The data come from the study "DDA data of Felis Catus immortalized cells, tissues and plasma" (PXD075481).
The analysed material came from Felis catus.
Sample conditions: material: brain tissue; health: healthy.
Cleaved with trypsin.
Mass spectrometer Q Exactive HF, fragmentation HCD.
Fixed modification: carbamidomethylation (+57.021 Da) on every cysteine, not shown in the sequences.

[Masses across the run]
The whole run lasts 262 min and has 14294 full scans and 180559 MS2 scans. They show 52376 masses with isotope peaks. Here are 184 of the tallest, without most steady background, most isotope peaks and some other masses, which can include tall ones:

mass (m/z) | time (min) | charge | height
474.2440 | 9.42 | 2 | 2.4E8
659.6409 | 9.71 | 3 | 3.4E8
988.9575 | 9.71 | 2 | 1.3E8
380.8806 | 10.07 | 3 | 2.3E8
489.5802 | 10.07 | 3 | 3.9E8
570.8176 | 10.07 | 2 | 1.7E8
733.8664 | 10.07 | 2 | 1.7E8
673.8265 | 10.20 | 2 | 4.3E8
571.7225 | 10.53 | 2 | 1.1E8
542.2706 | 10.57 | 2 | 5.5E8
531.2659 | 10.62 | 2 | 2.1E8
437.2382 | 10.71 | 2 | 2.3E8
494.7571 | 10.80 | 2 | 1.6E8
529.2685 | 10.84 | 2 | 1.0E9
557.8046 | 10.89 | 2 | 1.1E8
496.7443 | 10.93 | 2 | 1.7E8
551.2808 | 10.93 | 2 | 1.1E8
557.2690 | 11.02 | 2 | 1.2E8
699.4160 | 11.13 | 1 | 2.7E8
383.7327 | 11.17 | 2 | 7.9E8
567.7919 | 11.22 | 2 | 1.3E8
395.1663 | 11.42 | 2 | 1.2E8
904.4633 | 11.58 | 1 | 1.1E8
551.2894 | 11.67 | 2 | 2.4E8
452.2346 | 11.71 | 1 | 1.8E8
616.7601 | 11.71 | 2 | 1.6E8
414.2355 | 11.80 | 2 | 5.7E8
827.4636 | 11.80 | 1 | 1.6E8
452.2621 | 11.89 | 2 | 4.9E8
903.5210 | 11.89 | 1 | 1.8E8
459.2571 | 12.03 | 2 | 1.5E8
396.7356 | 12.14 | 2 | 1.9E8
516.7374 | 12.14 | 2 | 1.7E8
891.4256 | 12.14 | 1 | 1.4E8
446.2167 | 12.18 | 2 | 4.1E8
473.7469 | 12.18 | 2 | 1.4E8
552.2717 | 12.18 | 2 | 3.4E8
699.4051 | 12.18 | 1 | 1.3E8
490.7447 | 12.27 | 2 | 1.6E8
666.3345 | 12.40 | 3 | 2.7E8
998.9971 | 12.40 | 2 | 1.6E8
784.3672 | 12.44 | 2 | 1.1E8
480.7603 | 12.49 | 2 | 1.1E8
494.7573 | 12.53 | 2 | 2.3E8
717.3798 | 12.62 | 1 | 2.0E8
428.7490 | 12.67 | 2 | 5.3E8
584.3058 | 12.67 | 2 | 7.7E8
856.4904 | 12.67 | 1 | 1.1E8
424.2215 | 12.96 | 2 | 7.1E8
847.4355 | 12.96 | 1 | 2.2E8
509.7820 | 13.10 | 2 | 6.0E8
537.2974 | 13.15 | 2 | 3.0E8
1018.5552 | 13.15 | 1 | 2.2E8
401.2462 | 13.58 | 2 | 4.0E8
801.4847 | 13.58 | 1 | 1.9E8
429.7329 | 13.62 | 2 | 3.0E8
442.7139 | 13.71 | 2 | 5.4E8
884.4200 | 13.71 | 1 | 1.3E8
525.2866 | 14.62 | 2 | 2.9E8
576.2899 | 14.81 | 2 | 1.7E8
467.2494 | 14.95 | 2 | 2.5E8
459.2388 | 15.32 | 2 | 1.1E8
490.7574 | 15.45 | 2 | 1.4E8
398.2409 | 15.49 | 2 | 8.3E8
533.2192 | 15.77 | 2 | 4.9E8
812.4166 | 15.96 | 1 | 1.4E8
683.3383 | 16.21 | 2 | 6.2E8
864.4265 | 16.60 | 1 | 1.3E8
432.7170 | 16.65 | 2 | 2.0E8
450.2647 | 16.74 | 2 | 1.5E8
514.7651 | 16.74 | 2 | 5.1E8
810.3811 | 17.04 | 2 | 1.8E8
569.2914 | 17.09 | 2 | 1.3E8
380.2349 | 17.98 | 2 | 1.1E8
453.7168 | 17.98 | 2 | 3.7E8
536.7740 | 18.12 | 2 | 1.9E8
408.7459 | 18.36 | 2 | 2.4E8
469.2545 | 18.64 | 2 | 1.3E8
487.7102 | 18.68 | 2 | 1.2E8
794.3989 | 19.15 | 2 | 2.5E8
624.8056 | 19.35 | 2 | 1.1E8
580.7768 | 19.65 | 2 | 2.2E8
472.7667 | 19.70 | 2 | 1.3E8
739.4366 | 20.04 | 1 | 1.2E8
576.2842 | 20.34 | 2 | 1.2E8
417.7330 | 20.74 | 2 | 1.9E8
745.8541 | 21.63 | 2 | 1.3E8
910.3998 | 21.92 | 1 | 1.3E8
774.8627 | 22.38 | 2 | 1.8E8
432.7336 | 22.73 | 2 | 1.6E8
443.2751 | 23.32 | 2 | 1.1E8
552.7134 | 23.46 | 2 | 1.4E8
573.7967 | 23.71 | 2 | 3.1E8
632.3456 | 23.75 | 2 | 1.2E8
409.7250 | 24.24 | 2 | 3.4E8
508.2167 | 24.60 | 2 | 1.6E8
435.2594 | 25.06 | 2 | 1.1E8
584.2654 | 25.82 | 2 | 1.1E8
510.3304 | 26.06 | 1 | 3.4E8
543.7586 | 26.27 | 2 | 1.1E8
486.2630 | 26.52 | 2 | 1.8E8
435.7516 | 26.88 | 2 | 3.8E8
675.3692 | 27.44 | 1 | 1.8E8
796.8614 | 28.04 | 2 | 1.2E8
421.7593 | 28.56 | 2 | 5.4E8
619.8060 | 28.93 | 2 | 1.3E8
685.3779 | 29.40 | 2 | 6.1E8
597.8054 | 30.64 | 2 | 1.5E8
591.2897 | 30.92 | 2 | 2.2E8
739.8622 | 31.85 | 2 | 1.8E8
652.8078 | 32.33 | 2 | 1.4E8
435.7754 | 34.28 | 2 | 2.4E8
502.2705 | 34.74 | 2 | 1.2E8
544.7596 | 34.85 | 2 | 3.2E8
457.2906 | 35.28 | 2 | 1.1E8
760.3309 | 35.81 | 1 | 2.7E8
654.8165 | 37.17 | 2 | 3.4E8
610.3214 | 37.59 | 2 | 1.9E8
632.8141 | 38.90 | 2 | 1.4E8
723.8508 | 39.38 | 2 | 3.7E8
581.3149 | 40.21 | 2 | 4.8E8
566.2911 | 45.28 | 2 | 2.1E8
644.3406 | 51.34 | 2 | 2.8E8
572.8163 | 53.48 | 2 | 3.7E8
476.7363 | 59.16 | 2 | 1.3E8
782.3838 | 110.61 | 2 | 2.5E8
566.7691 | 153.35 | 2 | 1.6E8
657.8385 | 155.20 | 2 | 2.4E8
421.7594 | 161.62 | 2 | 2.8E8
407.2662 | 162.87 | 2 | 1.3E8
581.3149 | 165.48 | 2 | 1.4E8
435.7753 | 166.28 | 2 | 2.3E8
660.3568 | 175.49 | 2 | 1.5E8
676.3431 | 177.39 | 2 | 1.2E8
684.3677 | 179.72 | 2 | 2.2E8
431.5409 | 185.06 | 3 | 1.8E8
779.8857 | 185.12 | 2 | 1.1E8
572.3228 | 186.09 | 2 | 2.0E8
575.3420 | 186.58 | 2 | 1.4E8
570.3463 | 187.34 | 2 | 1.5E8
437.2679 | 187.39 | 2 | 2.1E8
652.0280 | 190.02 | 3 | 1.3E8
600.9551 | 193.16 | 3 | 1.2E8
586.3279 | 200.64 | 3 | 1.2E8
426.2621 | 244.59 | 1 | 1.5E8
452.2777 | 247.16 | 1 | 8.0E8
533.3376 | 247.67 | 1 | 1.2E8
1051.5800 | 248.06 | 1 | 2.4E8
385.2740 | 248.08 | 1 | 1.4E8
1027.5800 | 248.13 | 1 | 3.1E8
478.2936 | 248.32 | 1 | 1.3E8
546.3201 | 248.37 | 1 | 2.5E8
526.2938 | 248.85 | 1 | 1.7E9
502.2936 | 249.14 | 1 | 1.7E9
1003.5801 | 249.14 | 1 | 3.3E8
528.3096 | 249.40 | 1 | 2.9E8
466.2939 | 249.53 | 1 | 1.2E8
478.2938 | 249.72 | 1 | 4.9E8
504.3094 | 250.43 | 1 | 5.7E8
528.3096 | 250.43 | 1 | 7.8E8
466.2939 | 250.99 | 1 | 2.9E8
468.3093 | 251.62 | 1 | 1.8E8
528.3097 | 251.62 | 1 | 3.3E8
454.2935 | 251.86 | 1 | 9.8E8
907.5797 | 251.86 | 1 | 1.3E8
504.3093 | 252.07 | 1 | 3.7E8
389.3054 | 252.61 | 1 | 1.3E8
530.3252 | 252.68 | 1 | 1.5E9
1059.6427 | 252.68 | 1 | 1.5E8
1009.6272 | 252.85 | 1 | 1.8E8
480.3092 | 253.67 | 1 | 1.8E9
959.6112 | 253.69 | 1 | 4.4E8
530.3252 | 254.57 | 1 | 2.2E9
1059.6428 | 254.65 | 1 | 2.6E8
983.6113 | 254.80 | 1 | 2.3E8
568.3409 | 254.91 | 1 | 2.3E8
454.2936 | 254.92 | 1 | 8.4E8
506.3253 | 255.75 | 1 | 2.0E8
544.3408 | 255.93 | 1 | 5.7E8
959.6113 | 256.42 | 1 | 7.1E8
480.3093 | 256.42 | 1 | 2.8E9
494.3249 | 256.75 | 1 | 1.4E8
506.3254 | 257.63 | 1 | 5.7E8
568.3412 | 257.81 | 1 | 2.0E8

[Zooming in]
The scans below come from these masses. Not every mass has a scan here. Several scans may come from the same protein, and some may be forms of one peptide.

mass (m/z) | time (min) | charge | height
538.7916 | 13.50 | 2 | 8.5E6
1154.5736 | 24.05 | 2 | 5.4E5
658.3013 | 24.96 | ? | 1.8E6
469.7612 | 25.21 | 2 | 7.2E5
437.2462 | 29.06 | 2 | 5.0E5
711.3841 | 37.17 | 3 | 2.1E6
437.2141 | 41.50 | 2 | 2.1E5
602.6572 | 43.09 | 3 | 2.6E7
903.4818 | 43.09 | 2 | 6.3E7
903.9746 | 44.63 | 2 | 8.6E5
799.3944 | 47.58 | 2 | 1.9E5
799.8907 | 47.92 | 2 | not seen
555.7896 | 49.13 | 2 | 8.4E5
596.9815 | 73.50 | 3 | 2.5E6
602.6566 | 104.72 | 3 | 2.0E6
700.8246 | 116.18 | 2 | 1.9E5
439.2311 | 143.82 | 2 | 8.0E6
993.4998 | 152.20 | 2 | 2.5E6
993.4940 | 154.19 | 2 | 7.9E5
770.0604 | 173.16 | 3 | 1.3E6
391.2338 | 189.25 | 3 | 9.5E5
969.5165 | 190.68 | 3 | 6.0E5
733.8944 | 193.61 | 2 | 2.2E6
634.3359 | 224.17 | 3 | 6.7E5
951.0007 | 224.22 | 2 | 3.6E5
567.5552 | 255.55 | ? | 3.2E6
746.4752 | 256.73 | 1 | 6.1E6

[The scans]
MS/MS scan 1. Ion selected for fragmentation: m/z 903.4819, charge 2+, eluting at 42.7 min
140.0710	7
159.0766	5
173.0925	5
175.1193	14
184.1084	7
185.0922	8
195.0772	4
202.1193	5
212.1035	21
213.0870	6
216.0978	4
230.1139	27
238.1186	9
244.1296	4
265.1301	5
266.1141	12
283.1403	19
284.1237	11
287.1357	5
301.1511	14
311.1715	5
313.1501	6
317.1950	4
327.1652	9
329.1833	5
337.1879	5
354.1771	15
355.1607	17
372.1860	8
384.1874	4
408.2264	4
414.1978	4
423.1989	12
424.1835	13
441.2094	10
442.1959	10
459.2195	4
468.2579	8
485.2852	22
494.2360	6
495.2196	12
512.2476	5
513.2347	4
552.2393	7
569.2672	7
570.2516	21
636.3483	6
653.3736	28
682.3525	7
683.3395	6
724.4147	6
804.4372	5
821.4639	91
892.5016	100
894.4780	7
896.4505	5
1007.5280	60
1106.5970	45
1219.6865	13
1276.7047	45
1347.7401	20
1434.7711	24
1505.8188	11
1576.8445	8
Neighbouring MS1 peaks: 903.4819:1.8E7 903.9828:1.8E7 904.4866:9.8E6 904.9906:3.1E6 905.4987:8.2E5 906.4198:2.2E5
Fragment matches:
| m/z | ion |
|---|---|
| 159.0766 | internal-AS |
| 173.0925 | internal-TA |
| 175.1193 | y1 |
| 202.1193 | a2 |
| 212.1035 | b2-H2O |
| 213.0870 | b2-NH3 |
| 216.0978 | internal-SAG |
| 230.1139 | b2 |
| 244.1296 | internal-TAA |
| 283.1403 | b3-H2O |
| 284.1237 | b3-NH3 |
| 287.1357 | internal-ASAG |
| 301.1511 | b3 |
| 311.1715 | internal-APAA |
| 317.1950 | y3 |
| 329.1833 | internal-SAGL |
| 337.1879 | internal-APAP |
| 354.1771 | b4-H2O |
| 355.1607 | b4-NH3 |
| 372.1860 | b4 |
| 408.2264 | internal-PAPAA |
| 441.2094 | b5-H2O |
| 442.1959 | b5-NH3 |
| 459.2195 | b5 |
| 468.2579 | y5-NH3 |
| 485.2852 | y5 |
| 512.2476 | b6-H2O |
| 513.2347 | b6-NH3 |
| 569.2672 | b7-H2O |
| 570.2516 | b7-NH3 |
| 636.3483 | y7-NH3 |
| 653.3736 | y7 |
| 682.3525 | b8-H2O |
| 683.3395 | b8-NH3 |
| 724.4147 | y8 |
| 804.4372 | y9-NH3 |
| 821.4639 | y9 |
| 892.5016 | y10 |
| 894.4780 | precursor-H2O²⁺ |
| 896.4505 | b10-H2O |
| 1007.5280 | y11 |
| 1106.5970 | y12 |
| 1219.6865 | y13 |
| 1276.7047 | y14 |
| 1347.7401 | y15 |
| 1434.7711 | y16 |
| 1505.8188 | y17 |
| 1576.8445 | y18 |
Candidate sequences:
- QTAASAGLVDAPAPAPAAAR: 99%
Protein: Synapsin II (SYN2, A0ABI7WQI1)

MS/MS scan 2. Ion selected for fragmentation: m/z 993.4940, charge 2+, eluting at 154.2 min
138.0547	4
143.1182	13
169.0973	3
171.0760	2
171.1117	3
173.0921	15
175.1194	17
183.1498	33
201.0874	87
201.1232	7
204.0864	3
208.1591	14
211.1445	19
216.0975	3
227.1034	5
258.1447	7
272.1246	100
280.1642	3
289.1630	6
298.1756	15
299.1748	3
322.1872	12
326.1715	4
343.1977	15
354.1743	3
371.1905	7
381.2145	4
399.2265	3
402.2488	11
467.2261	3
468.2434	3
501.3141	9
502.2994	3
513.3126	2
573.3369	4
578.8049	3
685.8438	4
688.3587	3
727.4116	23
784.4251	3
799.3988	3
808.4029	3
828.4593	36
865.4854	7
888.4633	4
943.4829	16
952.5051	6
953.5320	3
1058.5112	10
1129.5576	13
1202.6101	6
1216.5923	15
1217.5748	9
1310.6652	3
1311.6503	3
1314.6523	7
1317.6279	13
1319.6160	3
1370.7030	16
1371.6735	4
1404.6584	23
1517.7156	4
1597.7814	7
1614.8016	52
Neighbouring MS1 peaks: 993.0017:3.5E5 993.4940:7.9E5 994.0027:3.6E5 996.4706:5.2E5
Fragment matches:
| m/z | ion |
|---|---|
| 143.1182 | internal-AV-CO |
| 171.1117 | internal-AV |
| 173.0921 | a2 |
| 175.1194 | y1 |
| 183.1498 | internal-PL-CO |
| 201.0874 | b2 |
| 201.1232 | internal-LS |
| 211.1445 | internal-PL |
| 227.1034 | internal-PE |
| 272.1246 | b3 |
| 280.1642 | internal-PLS-H2O |
| 289.1630 | y2 |
| 298.1756 | internal-PLS |
| 326.1715 | internal-PEV |
| 343.1977 | a4 |
| 371.1905 | b4 |
| 399.2265 | internal-PLST |
| 402.2488 | y3 |
| 468.2434 | b5 |
| 501.3141 | y4 |
| 727.4116 | y6 |
| 799.3988 | y15-NH3²⁺ |
| 828.4593 | y7 |
| 943.4829 | y8 |
| 1058.5112 | y9 |
| 1129.5576 | y10 |
| 1216.5923 | y11 |
| 1317.6279 | y12 |
| 1404.6584 | y13 |
| 1597.7814 | y15-NH3 |
| 1614.8016 | y15 |
Candidate sequences:
- AEAVPLSTSADDTPEVLNR at M+1: 90%
Protein: Phosphatidate cytidylyltransferase (CDS2, A0ABI7XMI4)

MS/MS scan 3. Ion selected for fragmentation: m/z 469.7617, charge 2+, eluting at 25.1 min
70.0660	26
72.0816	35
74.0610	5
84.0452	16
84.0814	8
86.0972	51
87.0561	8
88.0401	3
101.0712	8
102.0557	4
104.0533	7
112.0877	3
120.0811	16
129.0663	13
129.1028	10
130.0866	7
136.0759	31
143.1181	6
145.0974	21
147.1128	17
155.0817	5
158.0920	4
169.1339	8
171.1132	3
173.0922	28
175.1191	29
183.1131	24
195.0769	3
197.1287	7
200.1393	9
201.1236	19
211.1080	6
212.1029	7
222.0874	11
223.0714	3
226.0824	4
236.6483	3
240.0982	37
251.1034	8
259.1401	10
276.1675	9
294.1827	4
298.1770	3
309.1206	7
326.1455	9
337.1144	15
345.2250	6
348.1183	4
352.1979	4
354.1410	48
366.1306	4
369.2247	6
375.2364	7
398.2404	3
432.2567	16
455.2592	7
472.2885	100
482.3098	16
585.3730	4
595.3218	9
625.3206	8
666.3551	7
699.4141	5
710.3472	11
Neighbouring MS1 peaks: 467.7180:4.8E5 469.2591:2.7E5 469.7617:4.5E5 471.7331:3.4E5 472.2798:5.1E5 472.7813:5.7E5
Fragment matches:
| m/z | ion |
|---|---|
| 70.0660 | immonium P |
| 72.0816 | immonium V |
| 74.0610 | immonium T |
| 84.0452 | a1 |
| 86.0972 | immonium L/I |
| 87.0561 | immonium N |
| 101.0712 | immonium Q |
| 112.0877 | immonium R-NH3 |
| 158.0920 | y1-NH3 |
| 169.1339 | internal-PV-CO |
| 175.1191 | y1 |
| 183.1131 | internal-VT-H2O |
| 197.1287 | internal-PV |
| 201.1236 | internal-VT |
| 212.1029 | a2 |
| 222.0874 | b2-H2O |
| 223.0714 | b2-NH3 |
| 236.6483 | y4²⁺ |
| 240.0982 | b2 |
| 259.1401 | y2-NH3 |
| 276.1675 | y2 |
| 298.1770 | internal-PVT |
| 326.1455 | a3 |
| 337.1144 | b3-NH3 |
| 354.1410 | b3 |
| 375.2364 | y3 |
| 455.2592 | y4-NH3 |
| 472.2885 | y4 |
| 585.3730 | y5 |
| 699.4141 | y6 |
Candidate sequences:
- (-17.03)-QQNLPVTR: 99%
Protein: Sec1 family domain containing 1 (SCFD1, A0ABI7Z4G4)

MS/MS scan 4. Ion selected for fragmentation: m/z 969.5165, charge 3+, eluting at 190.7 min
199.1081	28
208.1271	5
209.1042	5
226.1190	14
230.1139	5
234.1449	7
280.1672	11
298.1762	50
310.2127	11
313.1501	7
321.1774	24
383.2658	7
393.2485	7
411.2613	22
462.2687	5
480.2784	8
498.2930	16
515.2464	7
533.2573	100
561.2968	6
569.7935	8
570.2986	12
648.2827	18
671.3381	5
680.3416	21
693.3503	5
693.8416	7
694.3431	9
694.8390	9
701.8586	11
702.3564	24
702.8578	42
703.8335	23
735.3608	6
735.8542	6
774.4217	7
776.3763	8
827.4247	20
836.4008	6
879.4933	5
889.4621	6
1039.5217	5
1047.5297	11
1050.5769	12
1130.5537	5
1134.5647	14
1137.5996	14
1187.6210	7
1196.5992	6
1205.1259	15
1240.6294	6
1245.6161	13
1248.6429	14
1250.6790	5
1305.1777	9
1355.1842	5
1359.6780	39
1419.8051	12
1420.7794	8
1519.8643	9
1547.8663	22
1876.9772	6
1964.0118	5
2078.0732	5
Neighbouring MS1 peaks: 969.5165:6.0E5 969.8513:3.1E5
Fragment matches:
| m/z | ion |
|---|---|
| 199.1081 | b2 |
| 226.1190 | internal-PQ |
| 230.1139 | internal-TQ |
| 234.1449 | y2 |
| 280.1672 | b3-H2O |
| 298.1762 | b3 |
| 310.2127 | internal-PVL |
| 313.1501 | internal-SPQ |
| 321.1774 | y3 |
| 383.2658 | a4 |
| 393.2485 | b4-H2O |
| 411.2613 | b4 |
| 480.2784 | b5-H2O |
| 498.2930 | b5 |
| 515.2464 | y5-H2O |
| 533.2573 | y5 |
| 648.2827 | y6 |
| 671.3381 | y13-H2O²⁺ |
| 680.3416 | y13²⁺ |
| 735.3608 | y14-H2O²⁺ |
| 735.8542 | y14-NH3²⁺ |
| 774.4217 | b14²⁺ |
| 776.3763 | y7 |
| 889.4621 | y8 |
| 1047.5297 | y10 |
| 1134.5647 | y11 |
| 1196.5992 | y22-NH3²⁺ |
| 1205.1259 | y22²⁺ |
| 1248.6429 | y23²⁺ |
| 1305.1777 | y24²⁺ |
| 1359.6780 | y13 |
| 1419.8051 | b13 |
| 1519.8643 | a14 |
| 1547.8663 | b14 |
Candidate sequences:
- TPVLSPQRPLTTQQPQSGTLKDPDSSK: 99%
Protein: Synapsin II (SYN2, A0ABI7WQI1)

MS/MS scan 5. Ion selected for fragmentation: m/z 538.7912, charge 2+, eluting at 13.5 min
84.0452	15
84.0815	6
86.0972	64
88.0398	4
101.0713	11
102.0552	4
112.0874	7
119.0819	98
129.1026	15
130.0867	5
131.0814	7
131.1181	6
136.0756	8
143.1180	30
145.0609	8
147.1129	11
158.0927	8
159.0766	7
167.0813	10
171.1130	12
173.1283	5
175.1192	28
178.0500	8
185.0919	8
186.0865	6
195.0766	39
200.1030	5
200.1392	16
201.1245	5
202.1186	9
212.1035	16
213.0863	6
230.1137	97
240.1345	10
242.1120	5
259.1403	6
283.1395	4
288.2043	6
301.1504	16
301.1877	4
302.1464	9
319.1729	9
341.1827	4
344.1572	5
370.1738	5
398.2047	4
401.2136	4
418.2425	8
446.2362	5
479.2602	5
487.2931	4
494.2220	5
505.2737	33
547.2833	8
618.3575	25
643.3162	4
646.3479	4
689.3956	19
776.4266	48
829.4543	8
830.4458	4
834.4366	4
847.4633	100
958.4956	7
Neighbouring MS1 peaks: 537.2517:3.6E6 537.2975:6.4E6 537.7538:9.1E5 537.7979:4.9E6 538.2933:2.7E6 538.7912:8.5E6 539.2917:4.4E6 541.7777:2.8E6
Fragment matches:
| m/z | ion |
|---|---|
| 84.0452 | immonium Q-NH3 |
| 86.0972 | immonium L/I |
| 101.0713 | immonium Q |
| 112.0874 | immonium R-NH3 |
| 131.0814 | internal-AS-CO |
| 145.0609 | internal-GS |
| 158.0927 | y1-NH3 |
| 159.0766 | internal-AS |
| 173.1283 | internal-IS-CO |
| 175.1192 | y1 |
| 200.1030 | internal-QA |
| 201.1245 | internal-IS |
| 202.1186 | a2 |
| 212.1035 | b2-H2O |
| 213.0863 | b2-NH3 |
| 230.1137 | b2 |
| 283.1395 | b3-H2O |
| 301.1504 | b3 |
| 302.1464 | y3-NH3 |
| 319.1729 | y3 |
| 370.1738 | b4-H2O |
| 401.2136 | y4-NH3 |
| 418.2425 | y4 |
| 479.2602 | y10-H2O²⁺ |
| 505.2737 | y5 |
| 618.3575 | y6 |
| 689.3956 | y7 |
| 776.4266 | y8 |
| 829.4543 | y9-H2O |
| 847.4633 | y9 |
| 958.4956 | y10-NH3 |
Candidate sequences:
- TQASAISVGSR: 99%
Protein: Tubulin folding cofactor B (TBCB, A0ABI7ZX21)

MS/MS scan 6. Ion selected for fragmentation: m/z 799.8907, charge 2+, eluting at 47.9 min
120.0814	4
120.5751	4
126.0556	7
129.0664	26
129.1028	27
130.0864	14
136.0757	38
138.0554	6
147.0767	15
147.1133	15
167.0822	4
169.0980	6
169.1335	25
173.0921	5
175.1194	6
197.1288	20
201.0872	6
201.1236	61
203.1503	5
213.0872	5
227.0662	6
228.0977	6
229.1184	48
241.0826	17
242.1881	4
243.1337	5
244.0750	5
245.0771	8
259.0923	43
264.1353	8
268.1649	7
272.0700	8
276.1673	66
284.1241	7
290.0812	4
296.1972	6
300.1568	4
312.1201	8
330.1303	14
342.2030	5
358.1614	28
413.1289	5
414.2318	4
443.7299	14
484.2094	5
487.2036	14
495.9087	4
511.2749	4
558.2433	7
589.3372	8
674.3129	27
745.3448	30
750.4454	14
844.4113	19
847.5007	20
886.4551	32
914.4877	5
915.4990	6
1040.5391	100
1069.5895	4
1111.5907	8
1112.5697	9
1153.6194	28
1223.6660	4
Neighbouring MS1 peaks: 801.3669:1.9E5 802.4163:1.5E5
Fragment matches:
| m/z | ion |
|---|---|
| 129.0664 | internal-AG |
| 169.0980 | internal-AP |
| 169.1335 | internal-PV-CO |
| 173.0921 | internal-EA-CO |
| 175.1194 | y1 |
| 197.1288 | internal-PV |
| 201.0872 | internal-EA |
| 201.1236 | a2 |
| 227.0662 | internal-ED-H2O |
| 229.1184 | b2 |
| 241.0826 | internal-EE-H2O |
| 243.1337 | internal-LE |
| 245.0771 | internal-ED |
| 259.0923 | internal-EE |
| 268.1649 | internal-APV |
| 276.1673 | y2 |
| 284.1241 | internal-GPE |
| 296.1972 | internal-PVV |
| 312.1201 | internal-EEA-H2O |
| 330.1303 | internal-EEA |
| 358.1614 | b3 |
| 487.2036 | b4 |
| 558.2433 | b5 |
| 674.3129 | y6 |
| 745.3448 | y7 |
| 844.4113 | y8 |
| 1040.5391 | y10 |
Candidate sequences:
- DLEEAPVVAGPEDTR at M+1: 99%
Protein: PBX homeobox interacting protein 1 (PBXIP1, A0ABI7YV30)

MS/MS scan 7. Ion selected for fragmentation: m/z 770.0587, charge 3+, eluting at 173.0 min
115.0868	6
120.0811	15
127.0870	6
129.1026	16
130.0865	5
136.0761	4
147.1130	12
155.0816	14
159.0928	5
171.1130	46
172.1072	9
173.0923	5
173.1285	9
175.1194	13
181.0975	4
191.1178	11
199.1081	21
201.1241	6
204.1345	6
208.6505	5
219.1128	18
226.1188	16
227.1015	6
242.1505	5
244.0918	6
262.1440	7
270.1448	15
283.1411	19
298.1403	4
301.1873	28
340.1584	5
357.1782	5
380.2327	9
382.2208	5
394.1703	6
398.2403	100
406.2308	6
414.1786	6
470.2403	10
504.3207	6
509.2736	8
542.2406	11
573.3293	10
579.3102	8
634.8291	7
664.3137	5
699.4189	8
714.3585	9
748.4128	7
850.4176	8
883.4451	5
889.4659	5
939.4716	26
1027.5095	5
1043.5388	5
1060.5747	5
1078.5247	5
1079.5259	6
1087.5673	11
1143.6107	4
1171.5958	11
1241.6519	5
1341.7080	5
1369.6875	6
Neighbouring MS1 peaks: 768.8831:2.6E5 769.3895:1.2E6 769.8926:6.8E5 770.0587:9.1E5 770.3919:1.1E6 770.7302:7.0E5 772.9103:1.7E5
Fragment matches:
| m/z | ion |
|---|---|
| 127.0870 | internal-GP-CO |
| 129.1026 | y1-H2O |
| 130.0865 | y1-NH3 |
| 147.1130 | y1 |
| 155.0816 | internal-GP |
| 171.1130 | a2 |
| 181.0975 | b2-H2O |
| 199.1081 | b2 |
| 204.1345 | y2 |
| 226.1188 | internal-PQ |
| 283.1411 | internal-PQG |
| 301.1873 | y3 |
| 380.2327 | y4-H2O |
| 382.2208 | internal-PQR |
| 398.2403 | y4 |
| 414.1786 | internal-PQGM |
| 470.2403 | y9²⁺ |
| 509.2736 | y5-NH3 |
| 542.2406 | internal-PQGMQ |
| 714.3585 | y7 |
| 748.4128 | b7 |
| 939.4716 | y9 |
| 1087.5673 | b11 |
| 1341.7080 | a14 |
| 1369.6875 | b14 |
Candidate sequences:
- TPPQRPAPQGGPGQPQGMQPPGK: 90%
Protein: Synapsin II (SYN2, A0ABI7WQI1)

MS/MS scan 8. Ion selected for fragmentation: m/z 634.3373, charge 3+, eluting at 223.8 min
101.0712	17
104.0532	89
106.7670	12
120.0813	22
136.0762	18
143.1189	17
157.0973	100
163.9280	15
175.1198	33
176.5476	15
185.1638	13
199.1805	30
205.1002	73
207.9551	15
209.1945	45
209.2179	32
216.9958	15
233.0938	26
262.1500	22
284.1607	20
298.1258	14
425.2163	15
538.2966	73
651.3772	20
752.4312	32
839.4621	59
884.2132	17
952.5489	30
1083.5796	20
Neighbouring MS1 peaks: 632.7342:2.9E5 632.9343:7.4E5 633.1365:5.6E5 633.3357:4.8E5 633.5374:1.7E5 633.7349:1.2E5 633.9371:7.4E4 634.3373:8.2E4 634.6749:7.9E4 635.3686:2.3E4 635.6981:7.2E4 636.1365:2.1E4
Fragment matches:
| m/z | ion |
|---|---|
| 104.0532 | immonium M |
| 136.0762 | immonium Y |
| 175.1198 | y1 |
| 205.1002 | a2 |
| 233.0938 | b2 |
| 262.1500 | y2 |
| 425.2163 | y3 |
| 538.2966 | y4 |
| 651.3772 | y5 |
| 752.4312 | y6 |
| 839.4621 | y7 |
| 952.5489 | y8 |
| 1083.5796 | y9 |
Candidate sequences:
- TMTTGAIAAMLSTILYSR: 99%
Protein: Proteasome subunit beta (PSMB1, A0ABI7YW52)

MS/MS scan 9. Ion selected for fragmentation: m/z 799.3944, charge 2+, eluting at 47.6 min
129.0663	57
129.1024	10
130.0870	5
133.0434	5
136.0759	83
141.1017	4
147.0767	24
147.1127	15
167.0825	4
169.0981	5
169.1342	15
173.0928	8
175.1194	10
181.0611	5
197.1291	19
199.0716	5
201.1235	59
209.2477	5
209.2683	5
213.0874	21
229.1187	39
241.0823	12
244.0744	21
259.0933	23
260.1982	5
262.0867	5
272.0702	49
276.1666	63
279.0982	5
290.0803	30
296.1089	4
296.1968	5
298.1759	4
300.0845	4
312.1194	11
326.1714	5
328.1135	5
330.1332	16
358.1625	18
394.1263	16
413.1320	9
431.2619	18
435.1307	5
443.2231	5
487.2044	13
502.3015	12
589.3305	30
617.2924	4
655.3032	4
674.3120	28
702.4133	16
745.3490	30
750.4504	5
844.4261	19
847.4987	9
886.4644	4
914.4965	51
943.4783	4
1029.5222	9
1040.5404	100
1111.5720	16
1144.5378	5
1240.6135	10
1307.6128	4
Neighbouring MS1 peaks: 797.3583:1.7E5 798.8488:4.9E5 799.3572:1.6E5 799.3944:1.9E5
Fragment matches:
| m/z | ion |
|---|---|
| 175.1194 | y1 |
| 201.1235 | a2 |
| 229.1187 | b2 |
| 276.1666 | y2 |
| 296.1968 | internal-PVV |
| 312.1194 | internal-EEA-H2O |
| 330.1332 | internal-EEA |
| 358.1625 | b3 |
| 487.2044 | b4 |
| 617.2924 | y5 |
| 655.3032 | b6 |
| 674.3120 | y6 |
| 745.3490 | y7 |
| 844.4261 | y8 |
| 943.4783 | y9 |
| 1040.5404 | y10 |
| 1111.5720 | y11 |
| 1240.6135 | y12 |
Candidate sequences:
- DLEEAPVVAGPEDTR: 99%
Protein: PBX homeobox interacting protein 1 (PBXIP1, A0ABI7YV30)
Probably co-isolated: ECYDDPDISAGNIK/2 at m/z 798.85, with y1 147.1127, y2 260.1982, b2 290.0803, y4 431.2619, y5 502.3015, y6 589.3305, y7 702.4133, y9 914.4965, y10 1029.5222, y12 1307.6128

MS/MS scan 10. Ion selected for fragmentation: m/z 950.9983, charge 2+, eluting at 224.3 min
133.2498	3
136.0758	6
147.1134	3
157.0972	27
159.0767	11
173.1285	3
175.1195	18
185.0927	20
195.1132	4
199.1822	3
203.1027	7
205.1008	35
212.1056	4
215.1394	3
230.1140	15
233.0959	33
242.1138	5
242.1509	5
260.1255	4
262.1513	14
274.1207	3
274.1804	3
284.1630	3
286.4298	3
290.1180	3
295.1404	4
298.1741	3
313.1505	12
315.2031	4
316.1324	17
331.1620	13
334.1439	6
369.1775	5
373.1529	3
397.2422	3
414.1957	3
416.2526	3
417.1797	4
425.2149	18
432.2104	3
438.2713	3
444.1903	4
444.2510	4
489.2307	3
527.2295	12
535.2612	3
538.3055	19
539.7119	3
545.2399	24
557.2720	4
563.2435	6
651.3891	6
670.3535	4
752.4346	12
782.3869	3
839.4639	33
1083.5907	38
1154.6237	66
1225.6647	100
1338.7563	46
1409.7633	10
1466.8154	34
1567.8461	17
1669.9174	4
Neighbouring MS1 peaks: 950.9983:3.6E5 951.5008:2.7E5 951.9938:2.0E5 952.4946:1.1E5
The same neutral mass as scan 8, at another charge. Shared peaks include that scan's y1, y2, y3, y4, y5, y6, y7 and y9.
Fragment matches:
| m/z | ion |
|---|---|
| 136.0758 | immonium Y |
| 159.0767 | internal-TG |
| 175.1195 | y1 |
| 185.0927 | internal-TT-H2O |
| 203.1027 | internal-TT |
| 205.1008 | a2 |
| 212.1056 | internal-TGA-H2O |
| 215.1394 | internal-TI |
| 230.1140 | internal-TGA |
| 233.0959 | b2 |
| 242.1138 | internal-TTG-H2O |
| 242.1509 | internal-GAI |
| 260.1255 | internal-TTG |
| 262.1513 | y2 |
| 274.1207 | internal-AAM |
| 316.1324 | b3-H2O |
| 331.1620 | internal-TTGA |
| 334.1439 | b3 |
| 417.1797 | b4-H2O |
| 425.2149 | y3 |
| 538.3055 | y4 |
| 545.2399 | b6-H2O |
| 563.2435 | b6 |
| 651.3891 | y5 |
| 752.4346 | y6 |
| 839.4639 | y7 |
| 1083.5907 | y9 |
| 1154.6237 | y10 |
| 1225.6647 | y11 |
| 1338.7563 | y12 |
| 1466.8154 | y14 |
| 1567.8461 | y15 |
Candidate sequences:
- TMTTGAIAAMLSTILYSR: 99%
Protein: Proteasome subunit beta (PSMB1, A0ABI7YW52)

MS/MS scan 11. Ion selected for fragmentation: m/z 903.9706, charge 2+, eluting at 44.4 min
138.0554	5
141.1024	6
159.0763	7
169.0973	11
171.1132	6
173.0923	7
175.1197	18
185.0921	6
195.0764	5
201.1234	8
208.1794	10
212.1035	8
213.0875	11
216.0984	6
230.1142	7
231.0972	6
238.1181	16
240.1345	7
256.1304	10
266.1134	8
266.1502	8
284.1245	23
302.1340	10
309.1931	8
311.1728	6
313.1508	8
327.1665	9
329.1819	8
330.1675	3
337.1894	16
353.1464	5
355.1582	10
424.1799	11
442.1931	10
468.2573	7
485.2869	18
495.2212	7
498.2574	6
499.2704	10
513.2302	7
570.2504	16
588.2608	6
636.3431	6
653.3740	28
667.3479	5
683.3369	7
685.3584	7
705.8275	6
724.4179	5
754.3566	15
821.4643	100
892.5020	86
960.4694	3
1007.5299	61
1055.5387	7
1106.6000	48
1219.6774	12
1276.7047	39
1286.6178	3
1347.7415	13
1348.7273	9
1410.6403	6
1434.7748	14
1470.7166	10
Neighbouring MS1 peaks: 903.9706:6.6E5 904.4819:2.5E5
Relative to scan 1, the neutral mass is about 0.98 Da heavier. Shared peaks include that scan's y9, y10, y11, y12, y13, y14, y15 and y16. Shifted by that mass: that scan's b2 to 231.0972, b3 to 302.1340.
Fragment matches:
| m/z | ion |
|---|---|
| 141.1024 | internal-AP-CO |
| 159.0763 | internal-AS |
| 169.0973 | internal-AP |
| 171.1132 | internal-GL |
| 173.0923 | internal-TA |
| 175.1197 | y1 |
| 212.1035 | internal-AAS-H2O |
| 213.0875 | b2-H2O |
| 216.0984 | internal-SAG |
| 230.1142 | internal-AAS |
| 231.0972 | b2 |
| 240.1345 | internal-APA |
| 266.1502 | internal-PAP |
| 284.1245 | b3-H2O |
| 302.1340 | b3 |
| 311.1728 | internal-APAA |
| 329.1819 | internal-SAGL |
| 337.1894 | internal-APAP |
| 355.1582 | b4-H2O |
| 442.1931 | b5-H2O |
| 468.2573 | y5-NH3 |
| 485.2869 | y5 |
| 513.2302 | b6-H2O |
| 570.2504 | b7-H2O |
| 588.2608 | b7 |
| 636.3431 | y7-NH3 |
| 653.3740 | y7 |
| 683.3369 | b8-H2O |
| 724.4179 | y8 |
| 821.4643 | y9 |
| 892.5020 | y10 |
| 1007.5299 | y11 |
| 1106.6000 | y12 |
| 1219.6774 | y13 |
| 1276.7047 | y14 |
| 1347.7415 | y15 |
| 1434.7748 | y16 |
Candidate sequences:
- Q(+0.98)TAASAGLVDAPAPAPAAAR: 99%
Protein: Synapsin II (SYN2, A0ABI7WQI1)

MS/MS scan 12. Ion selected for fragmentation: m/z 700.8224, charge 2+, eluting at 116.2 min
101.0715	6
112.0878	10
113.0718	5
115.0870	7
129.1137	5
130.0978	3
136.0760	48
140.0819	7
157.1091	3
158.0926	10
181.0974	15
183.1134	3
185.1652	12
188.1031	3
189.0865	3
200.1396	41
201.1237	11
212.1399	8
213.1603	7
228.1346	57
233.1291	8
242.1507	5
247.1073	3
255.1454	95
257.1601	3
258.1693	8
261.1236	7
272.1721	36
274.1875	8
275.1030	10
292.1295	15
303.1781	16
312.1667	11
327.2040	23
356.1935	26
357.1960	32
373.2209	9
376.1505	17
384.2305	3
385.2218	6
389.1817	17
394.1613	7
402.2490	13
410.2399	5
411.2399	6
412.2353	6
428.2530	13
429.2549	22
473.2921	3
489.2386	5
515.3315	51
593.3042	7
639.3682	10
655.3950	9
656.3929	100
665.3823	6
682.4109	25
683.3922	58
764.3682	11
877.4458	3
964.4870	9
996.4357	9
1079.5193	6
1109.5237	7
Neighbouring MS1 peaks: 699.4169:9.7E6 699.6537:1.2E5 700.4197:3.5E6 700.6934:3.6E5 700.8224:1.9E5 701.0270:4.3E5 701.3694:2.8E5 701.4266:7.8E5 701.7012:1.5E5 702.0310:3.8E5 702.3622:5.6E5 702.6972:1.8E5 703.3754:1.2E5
Fragment matches:
| m/z | ion |
|---|---|
| 101.0715 | immonium Q |
| 112.0878 | immonium R-NH3 |
| 129.1137 | immonium R |
| 136.0760 | immonium Y |
| 157.1091 | y1-H2O |
| 158.0926 | y1-NH3 |
| 275.1030 | b2-NH3 |
| 292.1295 | b2 |
| 303.1781 | y2 |
| 996.4357 | y8 |
| 1109.5237 | y9 |
Candidate sequences:
- YQISQEAYDQR: 85%
- something unlisted: 15%
Protein: Tubulin folding cofactor B (TBCB, A0ABI7ZX21)

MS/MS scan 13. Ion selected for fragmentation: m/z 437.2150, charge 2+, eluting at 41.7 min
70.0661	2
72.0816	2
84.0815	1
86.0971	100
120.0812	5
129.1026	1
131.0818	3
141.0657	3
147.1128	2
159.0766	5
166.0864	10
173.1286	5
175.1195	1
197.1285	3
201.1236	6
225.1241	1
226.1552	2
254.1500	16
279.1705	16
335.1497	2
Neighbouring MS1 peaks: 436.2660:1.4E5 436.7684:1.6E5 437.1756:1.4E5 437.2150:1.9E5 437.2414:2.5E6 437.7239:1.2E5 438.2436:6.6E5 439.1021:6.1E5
Fragment matches:
| m/z | ion |
|---|---|
| 86.0971 | immonium L/I |
| 173.1286 | internal-LS-CO |
| 175.1195 | y1 |
| 197.1285 | a2 |
| 201.1236 | internal-LS |
| 225.1241 | b2 |
| 335.1497 | y2 |
Candidate sequences:
- (-17.03)-QLSNLCR: 90%
Protein: Metaxin (MTX3, A0ABI7YRI6)

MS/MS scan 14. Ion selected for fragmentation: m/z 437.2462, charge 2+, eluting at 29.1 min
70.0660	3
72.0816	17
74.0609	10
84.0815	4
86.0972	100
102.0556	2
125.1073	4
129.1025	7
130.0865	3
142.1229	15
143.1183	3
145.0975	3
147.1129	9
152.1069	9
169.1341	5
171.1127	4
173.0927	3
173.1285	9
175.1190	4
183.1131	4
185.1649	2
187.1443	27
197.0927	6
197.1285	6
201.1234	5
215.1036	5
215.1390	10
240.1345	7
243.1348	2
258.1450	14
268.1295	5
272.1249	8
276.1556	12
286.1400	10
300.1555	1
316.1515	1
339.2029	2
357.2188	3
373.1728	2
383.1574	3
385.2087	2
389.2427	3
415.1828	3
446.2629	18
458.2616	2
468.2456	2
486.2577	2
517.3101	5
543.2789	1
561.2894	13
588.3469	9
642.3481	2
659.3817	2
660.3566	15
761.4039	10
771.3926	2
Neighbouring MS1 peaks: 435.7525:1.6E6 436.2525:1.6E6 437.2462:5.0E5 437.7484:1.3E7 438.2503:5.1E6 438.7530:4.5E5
Fragment matches:
| m/z | ion |
|---|---|
| 74.0609 | immonium T |
| 86.0972 | immonium L/I |
| 175.1190 | y1 |
| 197.0927 | b2-H2O |
| 215.1036 | b2 |
| 258.1450 | a3 |
| 268.1295 | b3-H2O |
| 286.1400 | b3 |
| 517.3101 | y5 |
| 588.3469 | y6 |
| 659.3817 | y7 |
Candidate sequences:
- (+42.01)-ATAAAASIR: 95%
Protein: Sec1 family domain containing 1 (SCFD1, A0ABI7Z4G4)

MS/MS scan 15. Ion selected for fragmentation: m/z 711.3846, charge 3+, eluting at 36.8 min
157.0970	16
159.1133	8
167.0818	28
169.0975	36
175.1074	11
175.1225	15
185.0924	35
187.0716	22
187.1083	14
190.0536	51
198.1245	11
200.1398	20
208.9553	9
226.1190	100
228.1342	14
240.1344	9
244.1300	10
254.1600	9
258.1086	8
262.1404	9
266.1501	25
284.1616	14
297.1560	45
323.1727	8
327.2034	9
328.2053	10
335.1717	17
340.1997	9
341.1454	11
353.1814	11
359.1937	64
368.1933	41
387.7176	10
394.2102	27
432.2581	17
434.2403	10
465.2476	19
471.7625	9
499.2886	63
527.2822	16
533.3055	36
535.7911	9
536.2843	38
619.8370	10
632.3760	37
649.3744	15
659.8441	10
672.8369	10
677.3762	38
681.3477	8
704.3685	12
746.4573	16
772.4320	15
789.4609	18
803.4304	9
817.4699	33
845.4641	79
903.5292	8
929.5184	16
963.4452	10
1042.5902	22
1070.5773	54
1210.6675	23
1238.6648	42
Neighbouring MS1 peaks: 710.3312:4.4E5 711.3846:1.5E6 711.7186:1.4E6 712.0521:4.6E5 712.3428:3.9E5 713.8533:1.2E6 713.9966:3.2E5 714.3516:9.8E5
Fragment matches:
| m/z | ion |
|---|---|
| 157.0970 | y2-H2O |
| 175.1074 | y2 |
| 240.1344 | internal-APA |
| 244.1300 | y3-H2O |
| 254.1600 | b2 |
| 262.1404 | y3 |
| 266.1501 | internal-PPA |
| 284.1616 | internal-PSV |
| 297.1560 | internal-APQ |
| 323.1727 | internal-PQP |
| 353.1814 | internal-PPAS |
| 359.1937 | y4 |
| 368.1933 | internal-APQA |
| 387.7176 | b8²⁺ |
| 394.2102 | internal-PAPQ |
| 465.2476 | internal-PAPQA |
| 471.7625 | b10²⁺ |
| 527.2822 | y6 |
| 535.7911 | b11²⁺ |
| 536.2843 | internal-PAPQAA |
| 619.8370 | b13²⁺ |
| 659.8441 | b14-NH3²⁺ |
| 677.3762 | b7 |
| 803.4304 | b17²⁺ |
| 817.4699 | a9 |
| 845.4641 | b9 |
| 1070.5773 | b11 |
| 1210.6675 | a13 |
| 1238.6648 | b13 |
Candidate sequences:
- RPPPASAPAPQPAPQAAPAPSVG: 99%
Protein: Synapsin II (SYN2, A0ABI7WQI1)

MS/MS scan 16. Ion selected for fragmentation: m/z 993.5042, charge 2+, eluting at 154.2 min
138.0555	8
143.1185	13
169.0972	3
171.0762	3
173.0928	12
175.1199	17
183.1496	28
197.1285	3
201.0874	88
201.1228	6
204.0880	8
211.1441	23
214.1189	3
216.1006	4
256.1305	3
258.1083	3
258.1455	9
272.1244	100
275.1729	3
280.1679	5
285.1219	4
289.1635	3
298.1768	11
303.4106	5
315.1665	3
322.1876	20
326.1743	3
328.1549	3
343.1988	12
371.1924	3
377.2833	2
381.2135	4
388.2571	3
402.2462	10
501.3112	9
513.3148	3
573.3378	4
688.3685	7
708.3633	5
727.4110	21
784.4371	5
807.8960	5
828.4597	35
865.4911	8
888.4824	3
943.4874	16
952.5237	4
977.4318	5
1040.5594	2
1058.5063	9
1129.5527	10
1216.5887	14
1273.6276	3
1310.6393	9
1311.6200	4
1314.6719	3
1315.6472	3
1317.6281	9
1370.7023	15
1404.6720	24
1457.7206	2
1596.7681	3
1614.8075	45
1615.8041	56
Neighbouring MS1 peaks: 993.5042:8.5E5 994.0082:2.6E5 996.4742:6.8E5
Fragment matches:
| m/z | ion |
|---|---|
| 201.1228 | b2 |
| 258.1455 | y2-NH3 |
| 275.1729 | y2 |
| 388.2571 | y3 |
| 573.3378 | y5 |
| 688.3685 | y6 |
| 888.4824 | y8 |
| 1273.6276 | y12 |
| 1370.7023 | y13 |
| 1457.7206 | y14 |
| 1615.8041 | y16 |
Candidate sequences:
- LSLGGTSPAGQETVDANLQK: 90%
Protein: Metaxin (MTX3, A0ABI7YRI6)
Probably co-isolated: AEAVPLSTSADDTPEVLNR/2 at m/z 992.99, with y1 175.1199, b2 201.0874, b3 272.1244, y2 289.1635, b4 371.1924, y3 402.2462, y6 727.4110, y7 828.4597, y8 943.4874, y10 1129.5527, y11 1216.5887, y12 1317.6281, y13 1404.6720, y15 1614.8075

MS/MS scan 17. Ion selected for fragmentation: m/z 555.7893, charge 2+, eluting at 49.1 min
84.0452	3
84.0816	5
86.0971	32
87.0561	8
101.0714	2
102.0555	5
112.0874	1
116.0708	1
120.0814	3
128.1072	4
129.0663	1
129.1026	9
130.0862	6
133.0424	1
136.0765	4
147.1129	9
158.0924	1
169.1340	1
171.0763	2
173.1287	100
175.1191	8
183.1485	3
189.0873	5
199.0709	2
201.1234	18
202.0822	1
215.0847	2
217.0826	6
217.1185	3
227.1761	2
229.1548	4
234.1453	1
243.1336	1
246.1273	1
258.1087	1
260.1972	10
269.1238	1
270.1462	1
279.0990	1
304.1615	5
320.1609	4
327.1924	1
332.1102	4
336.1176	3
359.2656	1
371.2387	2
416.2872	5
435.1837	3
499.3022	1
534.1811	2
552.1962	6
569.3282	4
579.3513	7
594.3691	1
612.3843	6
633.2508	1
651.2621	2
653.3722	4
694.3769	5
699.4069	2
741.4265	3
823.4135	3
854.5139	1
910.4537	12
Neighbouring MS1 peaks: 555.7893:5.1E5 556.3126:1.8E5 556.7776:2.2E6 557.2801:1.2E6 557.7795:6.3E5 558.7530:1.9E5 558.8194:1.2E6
Fragment matches:
| m/z | ion |
|---|---|
| 84.0452 | immonium E-H2O |
| 84.0816 | immonium K-NH3 |
| 86.0971 | immonium L/I |
| 102.0555 | immonium E |
| 129.1026 | y1-H2O |
| 130.0862 | y1-NH3 |
| 136.0765 | immonium Y |
| 147.1129 | y1 |
| 173.1287 | a2 |
| 189.0873 | internal-SE-CO |
| 199.0709 | internal-SE-H2O |
| 201.1234 | b2 |
| 217.0826 | internal-SE |
| 260.1972 | y2 |
| 270.1462 | b3-H2O |
| 279.0990 | internal-DY |
| 320.1609 | internal-YGV |
| 332.1102 | internal-SED |
| 336.1176 | internal-DYG |
| 359.2656 | y3 |
| 416.2872 | y4 |
| 579.3513 | y5 |
| 694.3769 | y6 |
| 823.4135 | y7 |
| 910.4537 | y8 |
Candidate sequences:
- SLSEDYGVLK: 99%
Protein: Peroxiredoxin-2 (PRDX2, A0ABI8ARQ5)

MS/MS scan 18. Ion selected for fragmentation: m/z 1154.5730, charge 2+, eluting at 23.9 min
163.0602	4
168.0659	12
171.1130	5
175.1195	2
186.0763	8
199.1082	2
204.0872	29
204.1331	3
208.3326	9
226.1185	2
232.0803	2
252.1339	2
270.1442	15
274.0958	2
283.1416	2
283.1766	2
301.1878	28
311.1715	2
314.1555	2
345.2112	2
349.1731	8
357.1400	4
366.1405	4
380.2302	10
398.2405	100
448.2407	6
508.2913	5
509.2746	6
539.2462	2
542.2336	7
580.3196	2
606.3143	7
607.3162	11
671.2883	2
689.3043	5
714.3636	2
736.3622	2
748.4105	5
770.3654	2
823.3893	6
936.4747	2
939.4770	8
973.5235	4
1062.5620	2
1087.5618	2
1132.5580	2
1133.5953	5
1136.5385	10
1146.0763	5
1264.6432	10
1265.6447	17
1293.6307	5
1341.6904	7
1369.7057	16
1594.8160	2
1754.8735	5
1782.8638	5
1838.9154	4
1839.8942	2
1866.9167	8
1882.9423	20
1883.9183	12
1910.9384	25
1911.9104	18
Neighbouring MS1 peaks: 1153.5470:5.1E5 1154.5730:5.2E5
Same neutral mass as scan 7, in a different charge state, but 149 min earlier. The peaks in common include that scan's b7, b11, b14, y2, y3, y4, y7 and y9.
Fragment matches:
| m/z | ion |
|---|---|
| 171.1130 | a2 |
| 199.1082 | b2 |
| 204.1331 | y2 |
| 226.1185 | internal-PQ |
| 252.1339 | internal-PPG |
| 283.1416 | internal-PQG |
| 283.1766 | y3-H2O |
| 301.1878 | y3 |
| 380.2302 | y4-H2O |
| 398.2405 | y4 |
| 509.2746 | y5-NH3 |
| 580.3196 | b5 |
| 714.3636 | y7 |
| 748.4105 | b7 |
| 939.4770 | y9 |
| 973.5235 | b9 |
| 1087.5618 | b11 |
| 1146.0763 | precursor-NH3²⁺ |
| 1369.7057 | b14 |
| 1594.8160 | b16 |
| 1754.8735 | a18 |
| 1782.8638 | b18 |
| 1882.9423 | a19 |
| 1910.9384 | b19 |
Candidate sequences:
- TPPQRPAPQGGPGQPQGMQPPGK: 99%
Protein: Synapsin II (SYN2, A0ABI7WQI1)

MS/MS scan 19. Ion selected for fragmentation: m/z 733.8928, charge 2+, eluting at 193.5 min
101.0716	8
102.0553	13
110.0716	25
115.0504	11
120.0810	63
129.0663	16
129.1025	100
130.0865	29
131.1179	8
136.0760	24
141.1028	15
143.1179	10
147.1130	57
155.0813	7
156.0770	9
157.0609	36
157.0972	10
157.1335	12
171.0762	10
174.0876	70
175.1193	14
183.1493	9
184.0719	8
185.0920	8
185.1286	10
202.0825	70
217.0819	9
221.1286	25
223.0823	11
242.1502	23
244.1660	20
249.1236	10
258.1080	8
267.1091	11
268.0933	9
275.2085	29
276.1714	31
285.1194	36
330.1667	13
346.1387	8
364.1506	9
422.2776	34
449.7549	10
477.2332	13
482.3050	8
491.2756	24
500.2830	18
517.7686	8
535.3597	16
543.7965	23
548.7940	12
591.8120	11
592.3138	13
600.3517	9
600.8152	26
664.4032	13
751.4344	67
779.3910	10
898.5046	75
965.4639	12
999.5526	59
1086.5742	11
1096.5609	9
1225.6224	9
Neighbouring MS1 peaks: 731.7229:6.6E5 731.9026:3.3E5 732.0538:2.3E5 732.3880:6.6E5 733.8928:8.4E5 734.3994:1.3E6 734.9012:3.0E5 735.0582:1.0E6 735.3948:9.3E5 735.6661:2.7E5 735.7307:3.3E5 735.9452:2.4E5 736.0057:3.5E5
Fragment matches:
| m/z | ion |
|---|---|
| 101.0716 | immonium Q |
| 110.0716 | immonium H |
| 120.0810 | immonium F |
| 175.1193 | y1 |
| 242.1502 | b2 |
| 482.3050 | y4 |
| 779.3910 | y6 |
| 965.4639 | y8 |
| 1225.6224 | y10 |
Candidate sequences:
- LQFIADHCPPLR: 60%
- FTDIPVCLYLPK at M+1: 10%
- something unlisted: 30%
The fragments do not clearly separate these candidates.
Protein: PCI domain-containing protein (GPS1, A0ABI7XVV1), if the peptide is right

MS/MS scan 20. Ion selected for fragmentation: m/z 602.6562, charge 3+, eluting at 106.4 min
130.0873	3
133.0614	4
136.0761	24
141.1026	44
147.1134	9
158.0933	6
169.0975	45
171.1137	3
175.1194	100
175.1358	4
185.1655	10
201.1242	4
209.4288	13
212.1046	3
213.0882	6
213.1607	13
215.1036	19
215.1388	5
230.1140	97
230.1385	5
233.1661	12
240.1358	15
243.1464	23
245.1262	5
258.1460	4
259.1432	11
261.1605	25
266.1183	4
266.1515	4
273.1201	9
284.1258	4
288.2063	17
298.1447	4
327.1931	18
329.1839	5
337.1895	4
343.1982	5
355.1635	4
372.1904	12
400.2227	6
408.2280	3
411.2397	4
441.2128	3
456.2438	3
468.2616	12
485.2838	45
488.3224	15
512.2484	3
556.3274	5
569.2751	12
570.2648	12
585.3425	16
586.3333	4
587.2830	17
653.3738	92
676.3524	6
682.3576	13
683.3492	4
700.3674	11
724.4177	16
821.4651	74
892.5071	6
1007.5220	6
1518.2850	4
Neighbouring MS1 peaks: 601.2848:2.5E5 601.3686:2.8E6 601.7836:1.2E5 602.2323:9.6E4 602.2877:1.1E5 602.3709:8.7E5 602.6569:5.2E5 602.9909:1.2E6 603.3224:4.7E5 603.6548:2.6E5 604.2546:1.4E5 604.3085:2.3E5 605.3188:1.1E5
The same neutral mass as scan 1, at another charge, but 64 min later. The peaks in common include scan 1's b4, y1, y5, y7, y8, y9, y10 and y11.
Fragment matches:
| m/z | ion |
|---|---|
| 141.1026 | internal-AP-CO |
| 158.0933 | y1-NH3 |
| 169.0975 | internal-AP |
| 171.1137 | internal-GL |
| 175.1194 | y1 |
| 185.1655 | internal-LV-CO |
| 212.1046 | b2-H2O |
| 213.0882 | b2-NH3 |
| 213.1607 | internal-LV |
| 215.1036 | internal-VD |
| 230.1140 | b2 |
| 240.1358 | internal-APA |
| 243.1464 | y5²⁺ |
| 266.1515 | internal-PAP |
| 284.1258 | b3-NH3 |
| 327.1931 | y7²⁺ |
| 329.1839 | internal-SAGL |
| 337.1895 | internal-APAP |
| 355.1635 | b4-NH3 |
| 372.1904 | b4 |
| 408.2280 | internal-PAPAA |
| 411.2397 | y9²⁺ |
| 441.2128 | b5-H2O |
| 468.2616 | y5-NH3 |
| 485.2838 | y5 |
| 512.2484 | b6-H2O |
| 556.3274 | y6 |
| 569.2751 | b7-H2O |
| 570.2648 | b7-NH3 |
| 587.2830 | b7 |
| 653.3738 | y7 |
| 682.3576 | b8-H2O |
| 683.3492 | b8-NH3 |
| 700.3674 | b8 |
| 724.4177 | y8 |
| 821.4651 | y9 |
| 892.5071 | y10 |
| 1007.5220 | y11 |
Candidate sequences:
- QTAASAGLVDAPAPAPAAAR: 99%
Protein: Synapsin II (SYN2, A0ABI7WQI1)

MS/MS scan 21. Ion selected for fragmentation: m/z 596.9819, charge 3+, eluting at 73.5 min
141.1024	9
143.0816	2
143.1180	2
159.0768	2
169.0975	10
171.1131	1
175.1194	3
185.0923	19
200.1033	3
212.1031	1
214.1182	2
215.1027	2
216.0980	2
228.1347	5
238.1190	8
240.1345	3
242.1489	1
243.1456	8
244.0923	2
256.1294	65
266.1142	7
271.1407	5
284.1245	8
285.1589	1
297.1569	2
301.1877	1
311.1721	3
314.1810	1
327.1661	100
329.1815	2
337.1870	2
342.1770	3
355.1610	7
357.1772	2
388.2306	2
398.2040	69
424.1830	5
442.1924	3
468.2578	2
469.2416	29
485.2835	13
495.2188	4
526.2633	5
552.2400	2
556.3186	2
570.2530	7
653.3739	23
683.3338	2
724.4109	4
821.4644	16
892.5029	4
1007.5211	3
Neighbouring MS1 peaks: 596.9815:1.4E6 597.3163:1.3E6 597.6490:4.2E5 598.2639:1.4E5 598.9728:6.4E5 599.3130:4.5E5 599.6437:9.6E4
Against scan 20, this peptide measures about 17.02 Da lighter. The peaks in common include that scan's y5, y5²⁺, y6, y7, y8, y9, y10 and y11. Shifted by that mass: that scan's b4 to 355.1610, b7 to 570.2530, b8 to 683.3338.
Fragment matches:
| m/z | ion |
|---|---|
| 141.1024 | internal-AP-CO |
| 143.0816 | internal-AA |
| 143.1180 | internal-GL-CO |
| 159.0768 | internal-AS |
| 169.0975 | internal-AP |
| 171.1131 | internal-GL |
| 175.1194 | y1 |
| 185.0923 | a2 |
| 214.1182 | internal-AAA |
| 215.1027 | internal-VD |
| 216.0980 | internal-SAG |
| 240.1345 | internal-APA |
| 242.1489 | internal-AGL |
| 243.1456 | y5²⁺ |
| 256.1294 | a3 |
| 266.1142 | b3-H2O |
| 284.1245 | b3 |
| 311.1721 | internal-APAA |
| 327.1661 | a4 |
| 329.1815 | internal-SAGL |
| 337.1870 | internal-APAP |
| 355.1610 | b4 |
| 388.2306 | y4 |
| 424.1830 | b5-H2O |
| 442.1924 | b5 |
| 468.2578 | y5-NH3 |
| 485.2835 | y5 |
| 495.2188 | b6-H2O |
| 552.2400 | b7-H2O |
| 556.3186 | y6 |
| 570.2530 | b7 |
| 653.3739 | y7 |
| 683.3338 | b8 |
| 724.4109 | y8 |
| 821.4644 | y9 |
| 892.5029 | y10 |
| 1007.5211 | y11 |
Candidate sequences:
- (-17.03)-QTAASAGLVDAPAPAPAAAR: 99%
Protein: Synapsin II (SYN2, A0ABI7WQI1)

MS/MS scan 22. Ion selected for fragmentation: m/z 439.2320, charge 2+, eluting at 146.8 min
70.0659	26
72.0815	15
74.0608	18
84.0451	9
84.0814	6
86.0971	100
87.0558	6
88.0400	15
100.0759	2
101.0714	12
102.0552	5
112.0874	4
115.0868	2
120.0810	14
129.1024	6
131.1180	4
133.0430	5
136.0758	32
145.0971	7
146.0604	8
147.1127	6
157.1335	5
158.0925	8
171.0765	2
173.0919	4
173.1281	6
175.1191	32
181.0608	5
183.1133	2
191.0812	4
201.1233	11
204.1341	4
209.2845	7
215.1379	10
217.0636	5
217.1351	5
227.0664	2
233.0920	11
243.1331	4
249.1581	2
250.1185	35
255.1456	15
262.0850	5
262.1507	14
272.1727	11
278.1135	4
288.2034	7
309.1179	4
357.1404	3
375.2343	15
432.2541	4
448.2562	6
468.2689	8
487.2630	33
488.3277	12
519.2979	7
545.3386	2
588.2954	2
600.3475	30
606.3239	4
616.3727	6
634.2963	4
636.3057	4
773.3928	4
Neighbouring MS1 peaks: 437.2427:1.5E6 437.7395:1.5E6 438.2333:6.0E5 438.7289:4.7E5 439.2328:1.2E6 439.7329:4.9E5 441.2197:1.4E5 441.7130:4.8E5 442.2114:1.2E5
Fragment matches:
| m/z | ion |
|---|---|
| 84.0451 | immonium Q-NH3 |
| 86.0971 | immonium L/I |
| 87.0558 | immonium N |
| 101.0714 | immonium Q |
| 112.0874 | immonium R-NH3 |
| 158.0925 | y1-NH3 |
| 175.1191 | y1 |
| 262.0850 | b2 |
| 262.1507 | y2 |
| 375.2343 | y3 |
| 616.3727 | y5 |
Candidate sequences:
- M(+15.99)NQLLSR: 90%
Protein: Synapsin II (SYN2, A0ABI7WQI1)

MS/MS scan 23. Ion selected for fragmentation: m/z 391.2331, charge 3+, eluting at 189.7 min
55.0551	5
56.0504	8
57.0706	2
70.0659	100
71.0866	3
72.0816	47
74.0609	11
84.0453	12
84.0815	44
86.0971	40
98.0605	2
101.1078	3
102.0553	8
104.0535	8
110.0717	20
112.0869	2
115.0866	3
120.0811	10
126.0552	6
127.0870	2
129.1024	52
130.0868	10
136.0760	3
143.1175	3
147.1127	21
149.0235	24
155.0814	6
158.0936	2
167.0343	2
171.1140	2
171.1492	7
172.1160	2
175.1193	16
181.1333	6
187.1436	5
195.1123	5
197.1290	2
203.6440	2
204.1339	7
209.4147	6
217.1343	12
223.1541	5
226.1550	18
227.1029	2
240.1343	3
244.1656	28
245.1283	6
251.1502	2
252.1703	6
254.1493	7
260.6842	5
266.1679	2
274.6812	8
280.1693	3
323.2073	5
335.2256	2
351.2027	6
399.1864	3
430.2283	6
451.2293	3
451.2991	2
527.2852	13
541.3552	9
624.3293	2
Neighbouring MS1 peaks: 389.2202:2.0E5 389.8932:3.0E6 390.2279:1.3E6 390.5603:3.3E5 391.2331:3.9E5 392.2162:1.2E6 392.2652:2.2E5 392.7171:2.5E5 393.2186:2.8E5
Fragment matches:
| m/z | ion |
|---|---|
| 70.0659 | immonium P |
| 74.0609 | y1²⁺ |
| 84.0453 | immonium E-H2O |
| 84.0815 | immonium K-NH3 |
| 101.1078 | a1 |
| 102.0553 | immonium E |
| 129.1024 | b2²⁺ |
| 130.0868 | y1-NH3 |
| 147.1127 | y1 |
| 204.1339 | y2 |
| 226.1550 | b4²⁺ |
| 266.1679 | b5-NH3²⁺ |
| 274.6812 | b5²⁺ |
| 323.2073 | b6²⁺ |
| 430.2283 | y4 |
| 451.2991 | b4 |
| 527.2852 | y5 |
| 624.3293 | y6 |
Candidate sequences:
- KKPPPPPPEGK: 99%
Protein: HTH La-type RNA-binding domain-containing protein (LARP1, A0ABI7WZT9)

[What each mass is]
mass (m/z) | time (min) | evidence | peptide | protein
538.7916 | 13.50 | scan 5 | TQASAISVGSR | TBCB
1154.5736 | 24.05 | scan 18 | TPPQRPAPQGGPGQPQGMQPPGK | SYN2
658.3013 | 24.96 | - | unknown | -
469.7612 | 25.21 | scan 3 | (-17.03)-QQNLPVTR | SCFD1
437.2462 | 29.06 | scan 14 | (+42.01)-ATAAAASIR | SCFD1
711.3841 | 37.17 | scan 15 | RPPPASAPAPQPAPQAAPAPSVG | SYN2
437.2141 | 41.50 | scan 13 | (-17.03)-QLSNLCR | MTX3
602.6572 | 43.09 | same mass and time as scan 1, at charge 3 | QTAASAGLVDAPAPAPAAAR | SYN2
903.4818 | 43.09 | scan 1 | QTAASAGLVDAPAPAPAAAR | SYN2
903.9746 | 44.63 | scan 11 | Q(+0.98)TAASAGLVDAPAPAPAAAR | SYN2
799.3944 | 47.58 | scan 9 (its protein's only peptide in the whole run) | DLEEAPVVAGPEDTR | PBXIP1 (rests on one peptide)
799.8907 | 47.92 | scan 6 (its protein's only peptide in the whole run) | DLEEAPVVAGPEDTR at M+1 | PBXIP1 (rests on one peptide)
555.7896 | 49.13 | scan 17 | SLSEDYGVLK | PRDX2
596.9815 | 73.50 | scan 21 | (-17.03)-QTAASAGLVDAPAPAPAAAR | SYN2
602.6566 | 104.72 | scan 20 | QTAASAGLVDAPAPAPAAAR | SYN2
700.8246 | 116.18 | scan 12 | YQISQEAYDQR | TBCB
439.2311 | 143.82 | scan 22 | M(+15.99)NQLLSR | SYN2
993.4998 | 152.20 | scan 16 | LSLGGTSPAGQETVDANLQK | MTX3
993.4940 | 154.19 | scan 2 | AEAVPLSTSADDTPEVLNR at M+1 | CDS2
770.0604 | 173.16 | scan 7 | TPPQRPAPQGGPGQPQGMQPPGK | SYN2
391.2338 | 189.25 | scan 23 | KKPPPPPPEGK | LARP1
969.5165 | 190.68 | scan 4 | TPVLSPQRPLTTQQPQSGTLKDPDSSK | SYN2
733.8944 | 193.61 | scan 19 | LQFIADHCPPLR (uncertain) | GPS1, if the peptide is right
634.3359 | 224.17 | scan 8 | TMTTGAIAAMLSTILYSR | PSMB1
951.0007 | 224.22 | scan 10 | TMTTGAIAAMLSTILYSR | PSMB1
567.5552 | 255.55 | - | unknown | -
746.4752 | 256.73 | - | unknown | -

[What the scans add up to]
- Scans 1, 4, 7, 11, 15, 18, 20, 21 and 22: 5 peptides of Synapsin II (SYN2, A0ABI7WQI1). These scans cover residues 62-84, 97-116 and 419-475 of its 551 residues.
- Scans 3 and 14: 2 peptides of Sec1 family domain containing 1 (SCFD1, A0ABI7Z4G4). These scans cover residues 7-15 and 541-548 of its 641 residues.
- Scans 5 and 12: 2 peptides of Tubulin folding cofactor B (TBCB, A0ABI7ZX21). These scans cover residues 107-117 and 154-164 of its 190 residues.
- Scans 13 and 16: 2 peptides of Metaxin (MTX3, A0ABI7YRI6). These scans cover residues 225-231 and 243-262 of its 312 residues.